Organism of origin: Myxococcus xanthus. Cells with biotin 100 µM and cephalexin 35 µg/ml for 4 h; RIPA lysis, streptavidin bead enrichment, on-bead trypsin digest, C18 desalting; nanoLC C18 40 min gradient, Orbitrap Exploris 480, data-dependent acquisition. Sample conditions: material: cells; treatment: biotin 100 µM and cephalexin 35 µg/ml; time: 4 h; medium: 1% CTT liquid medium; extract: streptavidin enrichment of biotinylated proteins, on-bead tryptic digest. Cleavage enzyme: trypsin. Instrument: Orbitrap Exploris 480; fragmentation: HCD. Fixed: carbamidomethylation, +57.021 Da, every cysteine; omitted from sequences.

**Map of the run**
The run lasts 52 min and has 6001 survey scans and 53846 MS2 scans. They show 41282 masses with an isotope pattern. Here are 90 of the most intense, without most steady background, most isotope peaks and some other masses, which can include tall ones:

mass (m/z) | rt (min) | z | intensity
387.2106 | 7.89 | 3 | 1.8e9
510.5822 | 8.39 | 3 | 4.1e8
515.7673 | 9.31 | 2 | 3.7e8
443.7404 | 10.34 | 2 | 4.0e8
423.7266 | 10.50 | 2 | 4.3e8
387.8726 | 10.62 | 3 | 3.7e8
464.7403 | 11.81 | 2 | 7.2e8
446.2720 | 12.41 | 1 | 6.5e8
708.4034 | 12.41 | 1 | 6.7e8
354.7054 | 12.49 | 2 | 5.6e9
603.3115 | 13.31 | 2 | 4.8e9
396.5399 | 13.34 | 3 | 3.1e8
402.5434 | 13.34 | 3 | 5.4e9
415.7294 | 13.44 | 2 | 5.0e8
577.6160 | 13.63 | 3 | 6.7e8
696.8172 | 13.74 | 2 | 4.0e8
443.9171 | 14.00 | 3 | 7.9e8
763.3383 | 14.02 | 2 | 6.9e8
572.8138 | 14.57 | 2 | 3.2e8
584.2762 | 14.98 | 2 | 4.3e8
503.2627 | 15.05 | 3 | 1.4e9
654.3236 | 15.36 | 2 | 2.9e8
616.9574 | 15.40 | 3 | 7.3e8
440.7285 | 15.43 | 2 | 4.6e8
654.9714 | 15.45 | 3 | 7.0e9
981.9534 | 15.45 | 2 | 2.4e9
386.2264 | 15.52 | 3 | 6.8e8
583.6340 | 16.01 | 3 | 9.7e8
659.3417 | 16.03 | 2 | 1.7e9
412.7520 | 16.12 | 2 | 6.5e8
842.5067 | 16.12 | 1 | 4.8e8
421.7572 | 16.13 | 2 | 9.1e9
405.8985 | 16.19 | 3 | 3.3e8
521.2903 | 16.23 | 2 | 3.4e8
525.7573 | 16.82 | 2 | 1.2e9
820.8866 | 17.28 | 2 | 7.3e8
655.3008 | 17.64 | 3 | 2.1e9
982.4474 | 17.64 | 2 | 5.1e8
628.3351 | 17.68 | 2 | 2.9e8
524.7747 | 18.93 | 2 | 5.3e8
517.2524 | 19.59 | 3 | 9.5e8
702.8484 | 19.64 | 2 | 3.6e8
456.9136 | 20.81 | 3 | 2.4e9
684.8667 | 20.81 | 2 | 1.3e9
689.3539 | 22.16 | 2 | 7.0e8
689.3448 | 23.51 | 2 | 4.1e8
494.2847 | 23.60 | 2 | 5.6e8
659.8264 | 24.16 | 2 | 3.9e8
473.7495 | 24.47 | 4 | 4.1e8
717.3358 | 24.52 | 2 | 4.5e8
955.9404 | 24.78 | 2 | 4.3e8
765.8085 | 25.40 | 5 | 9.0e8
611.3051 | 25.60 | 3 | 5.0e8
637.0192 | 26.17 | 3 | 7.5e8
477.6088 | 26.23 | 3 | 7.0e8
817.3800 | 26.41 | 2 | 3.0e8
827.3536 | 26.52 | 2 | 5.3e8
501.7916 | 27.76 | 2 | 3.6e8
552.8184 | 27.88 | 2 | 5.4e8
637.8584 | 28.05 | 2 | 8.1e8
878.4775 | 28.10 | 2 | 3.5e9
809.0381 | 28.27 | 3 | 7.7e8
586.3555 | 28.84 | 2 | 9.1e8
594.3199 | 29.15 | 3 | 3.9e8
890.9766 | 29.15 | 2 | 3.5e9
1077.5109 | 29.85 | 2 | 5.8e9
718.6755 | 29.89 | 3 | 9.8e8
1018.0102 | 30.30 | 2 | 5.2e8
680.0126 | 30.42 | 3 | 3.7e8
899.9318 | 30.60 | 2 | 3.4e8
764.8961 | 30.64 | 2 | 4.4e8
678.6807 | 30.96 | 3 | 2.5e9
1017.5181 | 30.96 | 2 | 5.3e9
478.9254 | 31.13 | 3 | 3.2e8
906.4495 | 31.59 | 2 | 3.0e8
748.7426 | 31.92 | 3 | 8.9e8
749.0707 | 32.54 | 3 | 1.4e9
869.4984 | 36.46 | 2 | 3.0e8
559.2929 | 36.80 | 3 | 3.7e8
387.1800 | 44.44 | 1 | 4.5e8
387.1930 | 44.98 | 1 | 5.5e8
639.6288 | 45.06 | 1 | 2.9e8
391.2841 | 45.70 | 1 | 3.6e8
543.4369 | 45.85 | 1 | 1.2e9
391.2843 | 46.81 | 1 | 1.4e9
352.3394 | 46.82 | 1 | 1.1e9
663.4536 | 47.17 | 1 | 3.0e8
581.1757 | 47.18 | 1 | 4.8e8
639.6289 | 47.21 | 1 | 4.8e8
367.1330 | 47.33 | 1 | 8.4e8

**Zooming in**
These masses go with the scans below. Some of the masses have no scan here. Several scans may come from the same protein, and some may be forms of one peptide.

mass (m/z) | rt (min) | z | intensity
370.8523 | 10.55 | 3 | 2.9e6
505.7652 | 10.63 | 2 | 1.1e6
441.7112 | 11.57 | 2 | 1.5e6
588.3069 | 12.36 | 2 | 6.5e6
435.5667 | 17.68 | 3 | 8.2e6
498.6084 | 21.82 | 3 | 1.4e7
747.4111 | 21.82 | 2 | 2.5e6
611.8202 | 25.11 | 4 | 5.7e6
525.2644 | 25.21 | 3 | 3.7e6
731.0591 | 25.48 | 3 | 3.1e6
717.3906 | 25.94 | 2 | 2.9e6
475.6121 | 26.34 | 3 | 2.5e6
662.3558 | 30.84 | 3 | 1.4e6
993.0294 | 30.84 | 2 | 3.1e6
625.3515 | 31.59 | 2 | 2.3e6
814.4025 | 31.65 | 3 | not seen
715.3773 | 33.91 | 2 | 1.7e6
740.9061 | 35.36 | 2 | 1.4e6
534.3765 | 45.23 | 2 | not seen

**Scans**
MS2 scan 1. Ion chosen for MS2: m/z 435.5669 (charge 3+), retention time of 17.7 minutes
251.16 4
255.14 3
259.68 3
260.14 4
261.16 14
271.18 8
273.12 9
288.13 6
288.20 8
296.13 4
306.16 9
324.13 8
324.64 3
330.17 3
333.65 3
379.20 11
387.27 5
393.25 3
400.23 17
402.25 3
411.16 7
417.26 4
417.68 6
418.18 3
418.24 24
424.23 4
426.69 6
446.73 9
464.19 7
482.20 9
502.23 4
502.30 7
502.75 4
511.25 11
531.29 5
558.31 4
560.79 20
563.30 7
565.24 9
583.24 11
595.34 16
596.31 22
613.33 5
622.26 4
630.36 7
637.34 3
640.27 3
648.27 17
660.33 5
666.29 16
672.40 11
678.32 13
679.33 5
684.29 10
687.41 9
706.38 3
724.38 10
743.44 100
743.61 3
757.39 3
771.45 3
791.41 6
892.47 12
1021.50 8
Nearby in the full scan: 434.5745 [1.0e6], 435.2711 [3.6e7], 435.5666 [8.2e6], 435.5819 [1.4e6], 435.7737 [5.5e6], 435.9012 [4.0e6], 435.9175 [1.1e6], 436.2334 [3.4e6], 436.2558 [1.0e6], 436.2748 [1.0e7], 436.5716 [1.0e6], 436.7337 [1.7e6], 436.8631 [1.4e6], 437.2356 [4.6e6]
First choice: IAVETIDKEMR, 99%
From: Protein phosphatase (BHS09_26880, A0A4Y6B9V7)
Fragment assignments: 596.31 y10++, 560.79 y9++, 678.32 y5+, 892.47 y7+, 511.25 y8++, 724.38 b7-H2O+, 446.73 y7++, 306.16 y2+, 1021.50 y8+, 563.30 y4+, 791.41 y6+, 330.17 int(VET), 418.18 y3-NH3+

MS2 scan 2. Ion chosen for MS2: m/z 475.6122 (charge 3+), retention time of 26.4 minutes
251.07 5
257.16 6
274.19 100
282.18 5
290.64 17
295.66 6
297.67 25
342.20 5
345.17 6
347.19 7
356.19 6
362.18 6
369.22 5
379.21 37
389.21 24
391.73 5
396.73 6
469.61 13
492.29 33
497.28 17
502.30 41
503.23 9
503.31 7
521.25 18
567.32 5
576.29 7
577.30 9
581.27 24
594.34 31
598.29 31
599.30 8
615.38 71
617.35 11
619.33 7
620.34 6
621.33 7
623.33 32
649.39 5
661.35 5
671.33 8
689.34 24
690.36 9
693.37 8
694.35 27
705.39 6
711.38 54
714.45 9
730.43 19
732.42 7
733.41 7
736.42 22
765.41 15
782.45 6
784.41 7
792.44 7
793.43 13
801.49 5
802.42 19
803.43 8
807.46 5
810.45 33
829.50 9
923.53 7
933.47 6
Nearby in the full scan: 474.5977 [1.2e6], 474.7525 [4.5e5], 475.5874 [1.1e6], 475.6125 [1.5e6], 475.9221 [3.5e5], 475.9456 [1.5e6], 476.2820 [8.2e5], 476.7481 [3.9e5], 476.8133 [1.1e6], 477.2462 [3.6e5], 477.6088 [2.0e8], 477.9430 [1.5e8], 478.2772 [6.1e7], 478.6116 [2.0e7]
First choice: QTRPDLVLLDVR, 99%
From: Chemotactic response regulator (frzZ, Q50869)
Fragment assignments: 274.19 y2+, 615.38 y5+, 711.38 b6+, 502.30 y4+, 810.45 b7+, 598.29 b5+, 694.35 b6-NH3+, 581.27 b5-NH3+, 389.21 y3+, 290.64 b5-H2O++, 469.61 p-H2O+++, 793.43 b7-NH3+, 617.35 b11-NH3++, 714.45 y6+, 693.37 b6-H2O+, 347.19 b6-H2O++, 923.53 b8+, 792.44 b7-H2O+, 782.45 a7+, 257.16 y2-NH3+, 356.19 b6++, 396.73 b7-H2O++, 567.32 b10-H2O++, 342.20 int(LLD)

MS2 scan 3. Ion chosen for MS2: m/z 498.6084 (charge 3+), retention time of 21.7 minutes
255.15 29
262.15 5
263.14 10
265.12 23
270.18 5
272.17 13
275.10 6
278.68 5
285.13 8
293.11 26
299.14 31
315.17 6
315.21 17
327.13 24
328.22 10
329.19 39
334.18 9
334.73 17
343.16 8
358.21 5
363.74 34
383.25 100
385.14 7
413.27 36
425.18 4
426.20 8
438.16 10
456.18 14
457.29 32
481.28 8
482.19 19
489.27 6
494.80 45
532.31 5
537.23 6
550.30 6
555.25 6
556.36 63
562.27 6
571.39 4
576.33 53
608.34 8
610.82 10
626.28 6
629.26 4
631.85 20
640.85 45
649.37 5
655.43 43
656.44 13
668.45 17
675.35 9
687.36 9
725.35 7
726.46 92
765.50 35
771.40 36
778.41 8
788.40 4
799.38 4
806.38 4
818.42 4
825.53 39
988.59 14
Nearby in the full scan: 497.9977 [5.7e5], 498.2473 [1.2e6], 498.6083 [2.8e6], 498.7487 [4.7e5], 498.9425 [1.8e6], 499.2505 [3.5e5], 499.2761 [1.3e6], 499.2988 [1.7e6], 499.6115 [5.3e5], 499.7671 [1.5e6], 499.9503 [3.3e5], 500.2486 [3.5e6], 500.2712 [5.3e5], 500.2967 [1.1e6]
First choice: GGVEYYVAVVKPGR, 99%
From: Large ribosomal subunit protein uL16 (rplP, Q1D768)
Fragment assignments: 726.46 y7+, 556.36 y5+, 576.33 y10++, 494.80 y9++, 640.85 y11++, 655.43 y6+, 329.19 y3+, 825.53 y8+, 413.27 y8++, 363.74 y7++, 457.29 y4+, 299.14 int(YY-CO), 293.11 int(EY), 327.13 int(YY), 265.12 int(EY-CO), 631.85 b12++, 988.59 y9+, 456.18 int(EYY), 438.16 int(EYY-H2O), 328.22 y6++, 263.14 int(YV), 334.18 int(YVA), 343.16 b4+, 426.20 int(YYV), 315.17 a4+, 275.10 int(EY-H2O), 555.25 int(VEYY), 270.18 int(VAV), 278.68 y5++

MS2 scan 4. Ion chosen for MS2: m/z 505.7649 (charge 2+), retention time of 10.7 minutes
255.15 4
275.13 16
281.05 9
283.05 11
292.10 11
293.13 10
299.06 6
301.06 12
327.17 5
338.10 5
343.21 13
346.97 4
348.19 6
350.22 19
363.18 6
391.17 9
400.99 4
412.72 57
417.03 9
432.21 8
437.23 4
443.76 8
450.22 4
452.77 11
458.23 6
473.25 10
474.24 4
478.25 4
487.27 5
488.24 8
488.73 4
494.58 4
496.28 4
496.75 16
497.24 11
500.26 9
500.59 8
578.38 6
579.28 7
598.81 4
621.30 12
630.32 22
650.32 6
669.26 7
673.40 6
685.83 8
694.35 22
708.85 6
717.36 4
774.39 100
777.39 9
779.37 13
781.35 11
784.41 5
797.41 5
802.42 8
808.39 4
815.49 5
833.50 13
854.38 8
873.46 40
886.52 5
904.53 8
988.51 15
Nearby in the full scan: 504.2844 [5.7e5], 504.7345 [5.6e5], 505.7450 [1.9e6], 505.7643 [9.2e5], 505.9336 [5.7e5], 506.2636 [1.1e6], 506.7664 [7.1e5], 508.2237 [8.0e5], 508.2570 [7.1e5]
First choice: HVGK[Biotin]TSR, 90%
From: Dps family protein (MXAN_1562, Q1DC09)
Fragment assignments: 774.39 y5+, 873.46 y6+, 630.32 b4-H2O+, 496.75 p-H2O++, 717.36 y4+, 437.23 y6++

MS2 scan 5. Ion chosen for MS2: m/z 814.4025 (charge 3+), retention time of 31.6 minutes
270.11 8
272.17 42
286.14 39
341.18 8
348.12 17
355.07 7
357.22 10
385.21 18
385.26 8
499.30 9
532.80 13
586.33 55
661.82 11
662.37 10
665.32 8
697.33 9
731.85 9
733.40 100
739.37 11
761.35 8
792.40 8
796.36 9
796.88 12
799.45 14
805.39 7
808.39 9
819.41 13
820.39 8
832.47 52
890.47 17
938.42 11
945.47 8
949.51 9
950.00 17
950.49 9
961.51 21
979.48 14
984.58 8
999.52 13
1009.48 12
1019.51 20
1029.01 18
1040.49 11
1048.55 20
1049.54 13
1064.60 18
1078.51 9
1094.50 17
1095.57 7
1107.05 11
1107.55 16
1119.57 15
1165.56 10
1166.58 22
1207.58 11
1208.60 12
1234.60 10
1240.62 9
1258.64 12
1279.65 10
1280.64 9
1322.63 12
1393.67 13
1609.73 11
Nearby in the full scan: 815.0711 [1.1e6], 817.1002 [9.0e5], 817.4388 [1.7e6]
First choice: DLGVVQDHETLDASEVFSNLPR, 99%
From: Thioredoxin (MXAN_2256, Q1DA46)
Fragment assignments: 733.40 y6+, 586.33 y5+, 832.47 y7+, 272.17 y2+, 286.14 b3+, 961.51 y8+, 1048.55 y9+, 385.21 b4+, 1029.01 y18++, 1094.50 b10+, 1107.55 y20++ M+1, 1119.57 y10+, 979.48 y17++, 1393.67 b13+, 1322.63 b12+, 1207.58 b11+, 661.82 b12++, 1609.73 b15+, 1107.05 y20++, 1234.60 y11+, 357.22 a4+, 499.30 y4+, 731.85 b14-H2O++, 697.33 b13++, 796.36 b15-H2O++, 808.39 p-H2O+++, 385.26 y3+

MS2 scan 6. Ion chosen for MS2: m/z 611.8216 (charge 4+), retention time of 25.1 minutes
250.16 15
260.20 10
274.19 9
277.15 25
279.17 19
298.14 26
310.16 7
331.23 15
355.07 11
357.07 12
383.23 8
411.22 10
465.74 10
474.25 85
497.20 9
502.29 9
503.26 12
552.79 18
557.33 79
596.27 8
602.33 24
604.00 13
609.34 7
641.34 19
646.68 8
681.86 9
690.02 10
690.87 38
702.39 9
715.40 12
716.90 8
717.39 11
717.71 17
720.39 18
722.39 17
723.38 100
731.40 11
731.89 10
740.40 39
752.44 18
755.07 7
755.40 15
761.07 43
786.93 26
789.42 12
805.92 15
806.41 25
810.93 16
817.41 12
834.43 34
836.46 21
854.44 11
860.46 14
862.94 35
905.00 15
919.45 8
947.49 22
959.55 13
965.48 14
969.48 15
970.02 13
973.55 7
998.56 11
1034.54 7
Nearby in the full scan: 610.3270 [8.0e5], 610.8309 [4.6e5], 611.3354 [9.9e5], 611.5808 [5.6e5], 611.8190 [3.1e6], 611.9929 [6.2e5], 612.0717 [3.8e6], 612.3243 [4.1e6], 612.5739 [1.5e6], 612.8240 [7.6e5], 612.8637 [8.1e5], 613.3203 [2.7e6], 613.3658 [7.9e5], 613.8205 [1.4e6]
First choice: YLTEEHVGRPVVVMNYPEAIK, 99%
From: Asparagine--tRNA ligase (asnS, Q1DA04)
Fragment assignments: 723.38 y19+++, 557.33 y5+, 761.07 y20+++, 740.40 b13++, 690.87 b12++, 862.94 b15++, 834.43 y7+, 298.14 int(PEA), 786.93 y14++, 277.15 b2+, 836.46 y15++, 641.34 b11++, 279.17 y5++, 720.39 y6+, 805.92 b14++, 331.23 y3+, 905.00 y16++, 965.48 y8+, 817.41 y7-NH3+, 731.40 b13-H2O++, 731.89 b13-NH3++, 260.20 y2+, 411.22 int(PEAI), 702.39 y6-H2O+, 681.86 b12-H2O++, 497.20 int(TEEH), 646.68 y17+++

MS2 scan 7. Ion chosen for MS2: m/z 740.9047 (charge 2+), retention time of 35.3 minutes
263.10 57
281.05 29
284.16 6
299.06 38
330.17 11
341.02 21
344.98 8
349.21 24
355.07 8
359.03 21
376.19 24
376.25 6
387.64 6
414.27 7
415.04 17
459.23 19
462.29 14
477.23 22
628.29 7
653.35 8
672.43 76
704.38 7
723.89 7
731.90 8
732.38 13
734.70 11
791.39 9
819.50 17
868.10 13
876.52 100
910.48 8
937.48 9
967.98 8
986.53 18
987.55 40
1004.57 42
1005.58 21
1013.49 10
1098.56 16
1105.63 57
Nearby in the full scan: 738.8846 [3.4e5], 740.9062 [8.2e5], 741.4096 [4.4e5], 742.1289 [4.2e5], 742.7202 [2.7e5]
First choice: FDLTQGFPLLTTK, 99%
From: Thymidylate synthase (thyA, A0AAE6G4J7)
Fragment assignments: 876.52 y8+, 672.43 y6+, 1105.63 y10+, 263.10 b2+, 1004.57 y9+, 987.55 y9-NH3+, 376.19 b3+, 349.21 y3+, 477.23 b4+, 459.23 b4-H2O+, 819.50 y7+, 462.29 y4+, 330.17 int(DLT), 731.90 p-H2O++

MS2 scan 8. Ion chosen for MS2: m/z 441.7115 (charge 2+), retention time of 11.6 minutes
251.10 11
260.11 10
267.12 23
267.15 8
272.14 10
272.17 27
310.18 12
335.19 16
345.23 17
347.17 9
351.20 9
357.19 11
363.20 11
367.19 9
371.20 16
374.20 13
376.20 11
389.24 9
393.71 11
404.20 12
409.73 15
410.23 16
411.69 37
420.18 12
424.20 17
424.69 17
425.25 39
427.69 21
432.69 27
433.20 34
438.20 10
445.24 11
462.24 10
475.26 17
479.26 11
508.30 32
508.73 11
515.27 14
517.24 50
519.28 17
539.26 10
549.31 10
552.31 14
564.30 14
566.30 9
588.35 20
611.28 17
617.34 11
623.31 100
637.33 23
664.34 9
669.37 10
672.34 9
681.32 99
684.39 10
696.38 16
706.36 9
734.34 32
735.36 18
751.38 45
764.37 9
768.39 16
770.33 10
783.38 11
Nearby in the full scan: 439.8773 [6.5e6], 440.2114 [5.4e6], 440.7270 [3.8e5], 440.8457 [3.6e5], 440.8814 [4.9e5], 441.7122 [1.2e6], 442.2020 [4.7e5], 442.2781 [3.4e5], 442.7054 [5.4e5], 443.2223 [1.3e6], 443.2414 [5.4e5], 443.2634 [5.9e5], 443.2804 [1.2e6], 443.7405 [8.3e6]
First choice: MQDYVAR, 98%
From: S-formylglutathione hydrolase (fghA, Q1CWL7)
Fragment assignments: 623.31 y5+, 751.38 y6+, 433.20 p-NH3++, 508.30 y4+, 734.34 y6-NH3+, 345.23 y3+, 260.11 b2+, 367.19 y6-H2O++

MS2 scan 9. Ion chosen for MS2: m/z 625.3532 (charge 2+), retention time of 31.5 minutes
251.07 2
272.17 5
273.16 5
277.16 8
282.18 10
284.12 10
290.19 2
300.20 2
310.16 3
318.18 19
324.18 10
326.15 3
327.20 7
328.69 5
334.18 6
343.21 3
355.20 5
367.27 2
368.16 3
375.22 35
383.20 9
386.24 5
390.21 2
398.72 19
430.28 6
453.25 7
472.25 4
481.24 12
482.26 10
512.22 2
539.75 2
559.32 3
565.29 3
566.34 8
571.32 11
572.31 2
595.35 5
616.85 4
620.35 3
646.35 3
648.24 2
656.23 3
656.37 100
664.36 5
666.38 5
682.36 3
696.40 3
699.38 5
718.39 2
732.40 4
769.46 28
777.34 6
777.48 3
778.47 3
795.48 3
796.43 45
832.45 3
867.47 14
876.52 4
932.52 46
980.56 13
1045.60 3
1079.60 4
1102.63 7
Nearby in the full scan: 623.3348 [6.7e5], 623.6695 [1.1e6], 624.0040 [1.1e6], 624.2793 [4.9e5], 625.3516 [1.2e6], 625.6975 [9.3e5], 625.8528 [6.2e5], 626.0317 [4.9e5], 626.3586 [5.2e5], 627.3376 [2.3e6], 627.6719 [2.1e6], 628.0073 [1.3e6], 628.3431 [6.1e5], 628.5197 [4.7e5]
First choice: FGIYLPEAALR, 99%
From: S-formylglutathione hydrolase (fghA, Q1CWL7)
Fragment assignments: 656.37 y6+, 932.52 y8+, 769.46 y7+, 318.18 b3+, 481.24 b4+, 482.26 int(PEAAL), 453.25 a4+, 1102.63 y10+, 334.18 int(GIY), 430.28 y4+, 328.69 y6++, 559.32 y5+, 1045.60 y9+, 290.19 a3+

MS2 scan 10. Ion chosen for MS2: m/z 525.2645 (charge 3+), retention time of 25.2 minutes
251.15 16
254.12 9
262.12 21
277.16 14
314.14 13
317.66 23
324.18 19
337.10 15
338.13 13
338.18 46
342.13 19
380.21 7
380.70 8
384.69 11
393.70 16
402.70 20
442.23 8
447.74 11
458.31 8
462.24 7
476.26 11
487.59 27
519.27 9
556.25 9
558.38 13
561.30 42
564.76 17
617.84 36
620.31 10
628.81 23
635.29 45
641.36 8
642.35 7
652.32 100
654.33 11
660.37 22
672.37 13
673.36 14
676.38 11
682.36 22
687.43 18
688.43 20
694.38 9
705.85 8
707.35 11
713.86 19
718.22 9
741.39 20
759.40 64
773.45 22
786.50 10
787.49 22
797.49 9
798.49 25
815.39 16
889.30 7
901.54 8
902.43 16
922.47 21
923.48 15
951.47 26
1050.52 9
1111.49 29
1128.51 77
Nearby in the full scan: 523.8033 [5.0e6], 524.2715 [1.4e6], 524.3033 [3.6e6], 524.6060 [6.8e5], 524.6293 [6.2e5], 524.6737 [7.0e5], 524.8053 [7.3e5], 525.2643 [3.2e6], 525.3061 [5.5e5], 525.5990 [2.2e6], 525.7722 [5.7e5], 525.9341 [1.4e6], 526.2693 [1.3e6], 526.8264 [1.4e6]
First choice: FGLKPESYQWYR, 99%
From: Asparagine--tRNA ligase (asnS, Q1DA04)
Fragment assignments: 652.32 y4+, 1128.51 y8+, 759.40 b7+, 338.18 y2+, 635.29 y4-NH3+, 1111.49 y8-NH3+, 628.81 y9++, 922.47 b8+, 741.39 b7-H2O+, 713.86 y11++, 564.76 y8++, 815.39 y5+, 902.43 y6+, 672.37 b6+, 314.14 int(PES), 556.25 y8-NH3++, 254.12 y3-NH3++, 1050.52 b9+, 442.23 int(KPES), 380.21 b7++

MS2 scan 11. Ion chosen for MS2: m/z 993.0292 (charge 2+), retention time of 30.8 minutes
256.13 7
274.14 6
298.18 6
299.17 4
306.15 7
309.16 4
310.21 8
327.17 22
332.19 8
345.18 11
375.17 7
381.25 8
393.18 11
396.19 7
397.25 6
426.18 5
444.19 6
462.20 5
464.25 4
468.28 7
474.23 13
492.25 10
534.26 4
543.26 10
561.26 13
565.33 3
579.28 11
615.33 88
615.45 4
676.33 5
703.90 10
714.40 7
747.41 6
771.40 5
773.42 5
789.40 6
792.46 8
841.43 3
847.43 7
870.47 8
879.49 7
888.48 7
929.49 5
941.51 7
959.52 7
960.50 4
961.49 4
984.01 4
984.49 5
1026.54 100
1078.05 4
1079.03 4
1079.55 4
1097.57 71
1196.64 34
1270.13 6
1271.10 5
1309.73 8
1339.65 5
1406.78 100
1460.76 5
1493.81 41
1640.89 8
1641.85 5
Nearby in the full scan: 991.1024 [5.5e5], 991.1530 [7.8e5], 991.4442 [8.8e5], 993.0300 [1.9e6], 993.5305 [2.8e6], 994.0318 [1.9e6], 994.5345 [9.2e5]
First choice: SVSAFSPIVAPSQVPWGQK, 99%
From: S-formylglutathione hydrolase (fghA, Q1CWL7)
Fragment assignments: 1406.78 y13+, 1026.54 y9+, 615.33 y5+, 1097.57 y10+, 1493.81 y14+, 1196.64 y11+, 327.17 b4-H2O+, 474.23 b5-H2O+, 561.26 b6-H2O+, 579.28 b6+, 393.18 int(SAFS), 345.18 b4+, 703.90 y13++, 492.25 b5+, 1640.89 y15+, 870.47 b9-H2O+, 310.21 int(PIV), 1309.73 y12+, 381.25 int(PIVA), 332.19 y3+, 256.13 b3-H2O+, 888.48 b9+, 306.15 int(SAF), 959.52 b10+, 941.51 b10-H2O+, 714.40 y6+, 274.14 b3+, 397.25 int(SPIV), 789.40 b8+, 747.41 y14++, 298.18 int(SPI), 929.49 y8+, 771.40 b8-H2O+, 676.33 b7+, 464.25 a5+, 1079.55 y10-H2O+, 984.01 p-H2O++, 565.33 int(PIVAPS)

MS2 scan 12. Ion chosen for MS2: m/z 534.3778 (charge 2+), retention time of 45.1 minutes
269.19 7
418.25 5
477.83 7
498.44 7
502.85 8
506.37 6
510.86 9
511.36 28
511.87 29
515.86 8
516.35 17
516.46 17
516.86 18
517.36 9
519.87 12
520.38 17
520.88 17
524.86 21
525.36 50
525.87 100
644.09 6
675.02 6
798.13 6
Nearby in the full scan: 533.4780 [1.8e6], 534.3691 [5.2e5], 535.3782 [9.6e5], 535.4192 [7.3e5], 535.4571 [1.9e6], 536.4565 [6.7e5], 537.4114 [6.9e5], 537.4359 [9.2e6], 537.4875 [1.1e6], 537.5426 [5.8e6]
First choice: no peptide assigned

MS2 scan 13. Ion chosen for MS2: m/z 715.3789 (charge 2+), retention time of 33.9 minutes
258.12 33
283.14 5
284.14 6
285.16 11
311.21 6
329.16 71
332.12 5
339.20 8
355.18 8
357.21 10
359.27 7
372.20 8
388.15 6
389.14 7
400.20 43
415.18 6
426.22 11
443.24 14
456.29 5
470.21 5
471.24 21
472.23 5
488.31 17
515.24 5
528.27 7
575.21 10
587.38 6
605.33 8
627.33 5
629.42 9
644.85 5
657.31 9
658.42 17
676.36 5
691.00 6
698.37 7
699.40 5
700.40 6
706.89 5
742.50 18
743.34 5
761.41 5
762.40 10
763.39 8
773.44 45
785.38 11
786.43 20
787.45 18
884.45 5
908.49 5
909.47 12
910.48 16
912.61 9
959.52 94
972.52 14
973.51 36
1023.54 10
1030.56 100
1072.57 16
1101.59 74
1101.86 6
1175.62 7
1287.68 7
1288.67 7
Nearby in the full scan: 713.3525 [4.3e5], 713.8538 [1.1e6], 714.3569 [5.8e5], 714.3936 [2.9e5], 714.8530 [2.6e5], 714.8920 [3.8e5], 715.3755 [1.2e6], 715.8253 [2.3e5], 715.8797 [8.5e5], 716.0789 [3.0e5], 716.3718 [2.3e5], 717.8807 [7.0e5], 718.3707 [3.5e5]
First choice: AAWAAWDAVELVK, 99%
From: S-formylglutathione hydrolase (fghA, Q1CWL7)
Fragment assignments: 1030.56 y9+, 959.52 y8+, 1101.59 y10+, 329.16 b3+, 773.44 y7+, 400.20 b4+, 258.12 int(AW), 471.24 b5+, 488.31 y4+, 658.42 y6+, 443.24 a5+, 657.31 b6+, 372.20 a4+, 359.27 y3+, 1287.68 y11+, 587.38 y5+, 415.18 int(DAVE), 515.24 int(WAAW)

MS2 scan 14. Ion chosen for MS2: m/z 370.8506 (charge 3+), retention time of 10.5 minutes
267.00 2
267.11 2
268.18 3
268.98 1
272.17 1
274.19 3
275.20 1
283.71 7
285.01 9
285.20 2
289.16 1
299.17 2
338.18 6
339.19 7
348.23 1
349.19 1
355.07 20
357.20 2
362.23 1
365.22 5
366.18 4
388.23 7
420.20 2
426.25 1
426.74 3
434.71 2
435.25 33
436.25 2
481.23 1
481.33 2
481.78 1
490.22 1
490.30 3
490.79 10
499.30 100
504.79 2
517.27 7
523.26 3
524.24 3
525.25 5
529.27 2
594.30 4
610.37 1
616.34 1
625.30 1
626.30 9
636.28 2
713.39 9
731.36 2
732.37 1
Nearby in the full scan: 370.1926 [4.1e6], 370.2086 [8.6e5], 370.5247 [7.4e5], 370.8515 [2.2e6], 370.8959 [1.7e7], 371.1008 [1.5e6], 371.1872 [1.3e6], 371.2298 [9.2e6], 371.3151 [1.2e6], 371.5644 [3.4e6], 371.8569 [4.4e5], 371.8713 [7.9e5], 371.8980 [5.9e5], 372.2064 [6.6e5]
First choice: IEHHASFGGR, 90%
From: S-formylglutathione hydrolase (fghA, Q1CWL7)
Fragment assignments: 594.30 y6+, 366.18 y7++, 523.26 y5+, 731.36 y7+, 434.71 y8++, 289.16 y3+
Another precursor seems to contribute: LKRPVENVR, 3+, precursor 370.90. Ions: 274.19 y2+, 388.23 y3+, 517.27 y4+, 616.34 y5+, 713.39 y6+

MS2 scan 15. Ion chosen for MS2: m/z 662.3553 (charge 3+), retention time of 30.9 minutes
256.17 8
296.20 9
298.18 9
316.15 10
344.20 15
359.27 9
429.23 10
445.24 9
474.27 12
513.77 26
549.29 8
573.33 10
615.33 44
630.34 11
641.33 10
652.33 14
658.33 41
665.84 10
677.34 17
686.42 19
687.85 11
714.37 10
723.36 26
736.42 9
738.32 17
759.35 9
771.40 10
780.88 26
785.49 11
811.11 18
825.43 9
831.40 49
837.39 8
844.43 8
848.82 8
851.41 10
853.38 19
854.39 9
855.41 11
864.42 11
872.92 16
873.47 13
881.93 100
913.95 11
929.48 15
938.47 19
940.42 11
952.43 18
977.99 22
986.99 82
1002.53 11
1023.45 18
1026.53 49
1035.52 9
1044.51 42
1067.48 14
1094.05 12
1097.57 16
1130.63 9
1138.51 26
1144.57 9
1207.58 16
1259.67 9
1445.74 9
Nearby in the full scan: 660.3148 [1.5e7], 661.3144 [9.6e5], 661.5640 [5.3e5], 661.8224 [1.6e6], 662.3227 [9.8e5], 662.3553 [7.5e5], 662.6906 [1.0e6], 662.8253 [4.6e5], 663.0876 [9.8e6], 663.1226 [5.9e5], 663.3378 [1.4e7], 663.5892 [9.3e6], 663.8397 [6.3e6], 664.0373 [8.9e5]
The same neutral mass as scan 11, at another charge and at about the same time. Shared peaks include scan 11's y5+, y8+, y9+ and y10+.
First choice: SVSAFSPIVAPSQVPWGQK, 60%
From: S-formylglutathione hydrolase (fghA, Q1CWL7), if the peptide is right
Fragment assignments: 1026.53 y9+, 615.33 y5+, 513.77 y9++, 1097.57 y10+, 929.48 y8+, 771.40 b8-H2O+, 825.43 y7-NH3+, 549.29 y10++

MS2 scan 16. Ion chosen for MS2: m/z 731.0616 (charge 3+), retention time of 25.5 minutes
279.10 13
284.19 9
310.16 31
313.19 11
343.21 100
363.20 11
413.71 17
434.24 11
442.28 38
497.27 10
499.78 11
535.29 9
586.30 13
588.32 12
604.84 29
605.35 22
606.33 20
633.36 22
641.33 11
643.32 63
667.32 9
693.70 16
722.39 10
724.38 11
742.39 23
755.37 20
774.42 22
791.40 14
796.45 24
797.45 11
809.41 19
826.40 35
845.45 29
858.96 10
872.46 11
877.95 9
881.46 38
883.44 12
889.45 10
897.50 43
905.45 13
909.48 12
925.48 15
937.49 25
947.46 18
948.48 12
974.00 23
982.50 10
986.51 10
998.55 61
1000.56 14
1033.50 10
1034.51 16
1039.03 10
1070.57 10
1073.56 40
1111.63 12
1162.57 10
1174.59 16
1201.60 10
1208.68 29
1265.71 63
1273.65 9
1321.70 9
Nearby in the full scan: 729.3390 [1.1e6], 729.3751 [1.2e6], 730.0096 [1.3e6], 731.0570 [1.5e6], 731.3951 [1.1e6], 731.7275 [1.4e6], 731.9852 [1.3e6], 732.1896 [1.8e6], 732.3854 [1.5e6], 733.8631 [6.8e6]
First choice: unidentified

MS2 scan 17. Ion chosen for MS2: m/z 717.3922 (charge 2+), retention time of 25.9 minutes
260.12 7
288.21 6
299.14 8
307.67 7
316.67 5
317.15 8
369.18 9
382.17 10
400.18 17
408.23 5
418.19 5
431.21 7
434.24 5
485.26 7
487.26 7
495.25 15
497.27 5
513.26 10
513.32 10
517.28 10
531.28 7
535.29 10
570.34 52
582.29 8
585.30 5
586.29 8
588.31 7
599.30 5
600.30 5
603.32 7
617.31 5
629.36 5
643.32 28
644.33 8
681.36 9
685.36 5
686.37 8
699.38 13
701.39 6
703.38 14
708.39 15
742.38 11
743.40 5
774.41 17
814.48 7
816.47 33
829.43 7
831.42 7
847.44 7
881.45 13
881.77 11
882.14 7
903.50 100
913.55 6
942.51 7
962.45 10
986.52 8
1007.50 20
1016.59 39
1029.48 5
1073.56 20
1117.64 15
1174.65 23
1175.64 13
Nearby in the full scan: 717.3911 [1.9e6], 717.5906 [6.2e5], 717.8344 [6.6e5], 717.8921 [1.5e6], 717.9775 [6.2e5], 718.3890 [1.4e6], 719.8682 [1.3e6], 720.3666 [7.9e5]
First choice: TGTGTLSVFGPQLR, 99%
From: Thymidylate synthase (thyA, A0AAE6G4J7)
Fragment assignments: 903.50 y8+, 570.34 y5+, 1016.59 y9+, 816.47 y7+, 1174.65 y11+, 400.18 b5-H2O+, 708.39 p-H2O++, 1117.64 y10+, 513.26 b6-H2O+, 513.32 y4+, 299.14 b4-H2O+, 317.15 b4+, 260.12 b3+, 531.28 b6+, 288.21 y2+, 600.30 b7-H2O+, 629.36 y12-H2O++, 418.19 b5+

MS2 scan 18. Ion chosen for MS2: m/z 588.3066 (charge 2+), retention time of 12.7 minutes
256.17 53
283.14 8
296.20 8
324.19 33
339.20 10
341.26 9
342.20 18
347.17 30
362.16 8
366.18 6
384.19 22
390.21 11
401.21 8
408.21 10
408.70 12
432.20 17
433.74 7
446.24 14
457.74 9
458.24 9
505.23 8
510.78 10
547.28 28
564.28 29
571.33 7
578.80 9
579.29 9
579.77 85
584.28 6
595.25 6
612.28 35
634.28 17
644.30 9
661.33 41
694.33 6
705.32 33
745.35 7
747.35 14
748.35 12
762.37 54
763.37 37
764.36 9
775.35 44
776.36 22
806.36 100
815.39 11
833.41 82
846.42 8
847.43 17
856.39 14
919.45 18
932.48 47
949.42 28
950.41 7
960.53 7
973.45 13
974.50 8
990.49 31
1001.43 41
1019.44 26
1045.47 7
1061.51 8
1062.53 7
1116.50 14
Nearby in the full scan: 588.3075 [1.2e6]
First choice: unknown
A peptide near this m/z would explain some peaks: RYYEYPER, 2+, precursor 588.28. Ions: 401.21 y3+, 564.28 y4+, 612.28 b4+, 775.35 b5+, 1001.43 b7+, 1019.44 y7+

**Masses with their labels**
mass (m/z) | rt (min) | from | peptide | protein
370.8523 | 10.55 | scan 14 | IEHHASFGGR | fghA
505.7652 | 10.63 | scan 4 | HVGK[Biotin]TSR | Dps family protein (Q1DC09)
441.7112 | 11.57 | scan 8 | MQDYVAR | fghA
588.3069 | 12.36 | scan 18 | unassigned | -
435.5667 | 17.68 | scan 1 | IAVETIDKEMR | Protein phosphatase (A0A4Y6B9V7)
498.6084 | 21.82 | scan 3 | GGVEYYVAVVKPGR | rplP
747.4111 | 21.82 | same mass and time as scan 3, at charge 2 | GGVEYYVAVVKPGR | rplP
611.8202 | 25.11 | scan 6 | YLTEEHVGRPVVVMNYPEAIK | asnS
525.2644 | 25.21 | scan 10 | FGLKPESYQWYR | asnS
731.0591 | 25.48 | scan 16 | unassigned | -
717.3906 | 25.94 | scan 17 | TGTGTLSVFGPQLR | thyA
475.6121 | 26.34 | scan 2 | QTRPDLVLLDVR | frzZ
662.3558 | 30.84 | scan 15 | SVSAFSPIVAPSQVPWGQK (uncertain) | fghA, if the peptide is right
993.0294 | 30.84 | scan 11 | SVSAFSPIVAPSQVPWGQK | fghA
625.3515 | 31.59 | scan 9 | FGIYLPEAALR | fghA
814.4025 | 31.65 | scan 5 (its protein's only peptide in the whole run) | DLGVVQDHETLDASEVFSNLPR | Thioredoxin (Q1DA46) (rests on one peptide)
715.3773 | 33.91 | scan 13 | AAWAAWDAVELVK | fghA
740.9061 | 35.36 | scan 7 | FDLTQGFPLLTTK | thyA
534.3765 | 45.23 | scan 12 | unassigned | -

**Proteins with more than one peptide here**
- Scans 6 and 10: 2 peptides of Asparagine--tRNA ligase (asnS, Q1DA04). These scans cover residues 344-364 and 410-421 of its 466 residues.
- Scans 7 and 17: 2 peptides of Thymidylate synthase (thyA, A0AAE6G4J7). These scans cover residues 22-48 of its 264 residues.
- Scans 8, 9, 11, 13 and 14: 5 peptides of S-formylglutathione hydrolase (fghA, Q1CWL7). These scans cover residues 4-13, 30-40, 118-124, 165-183 and 194-206 of its 283 residues. Scan 15 may belong here too.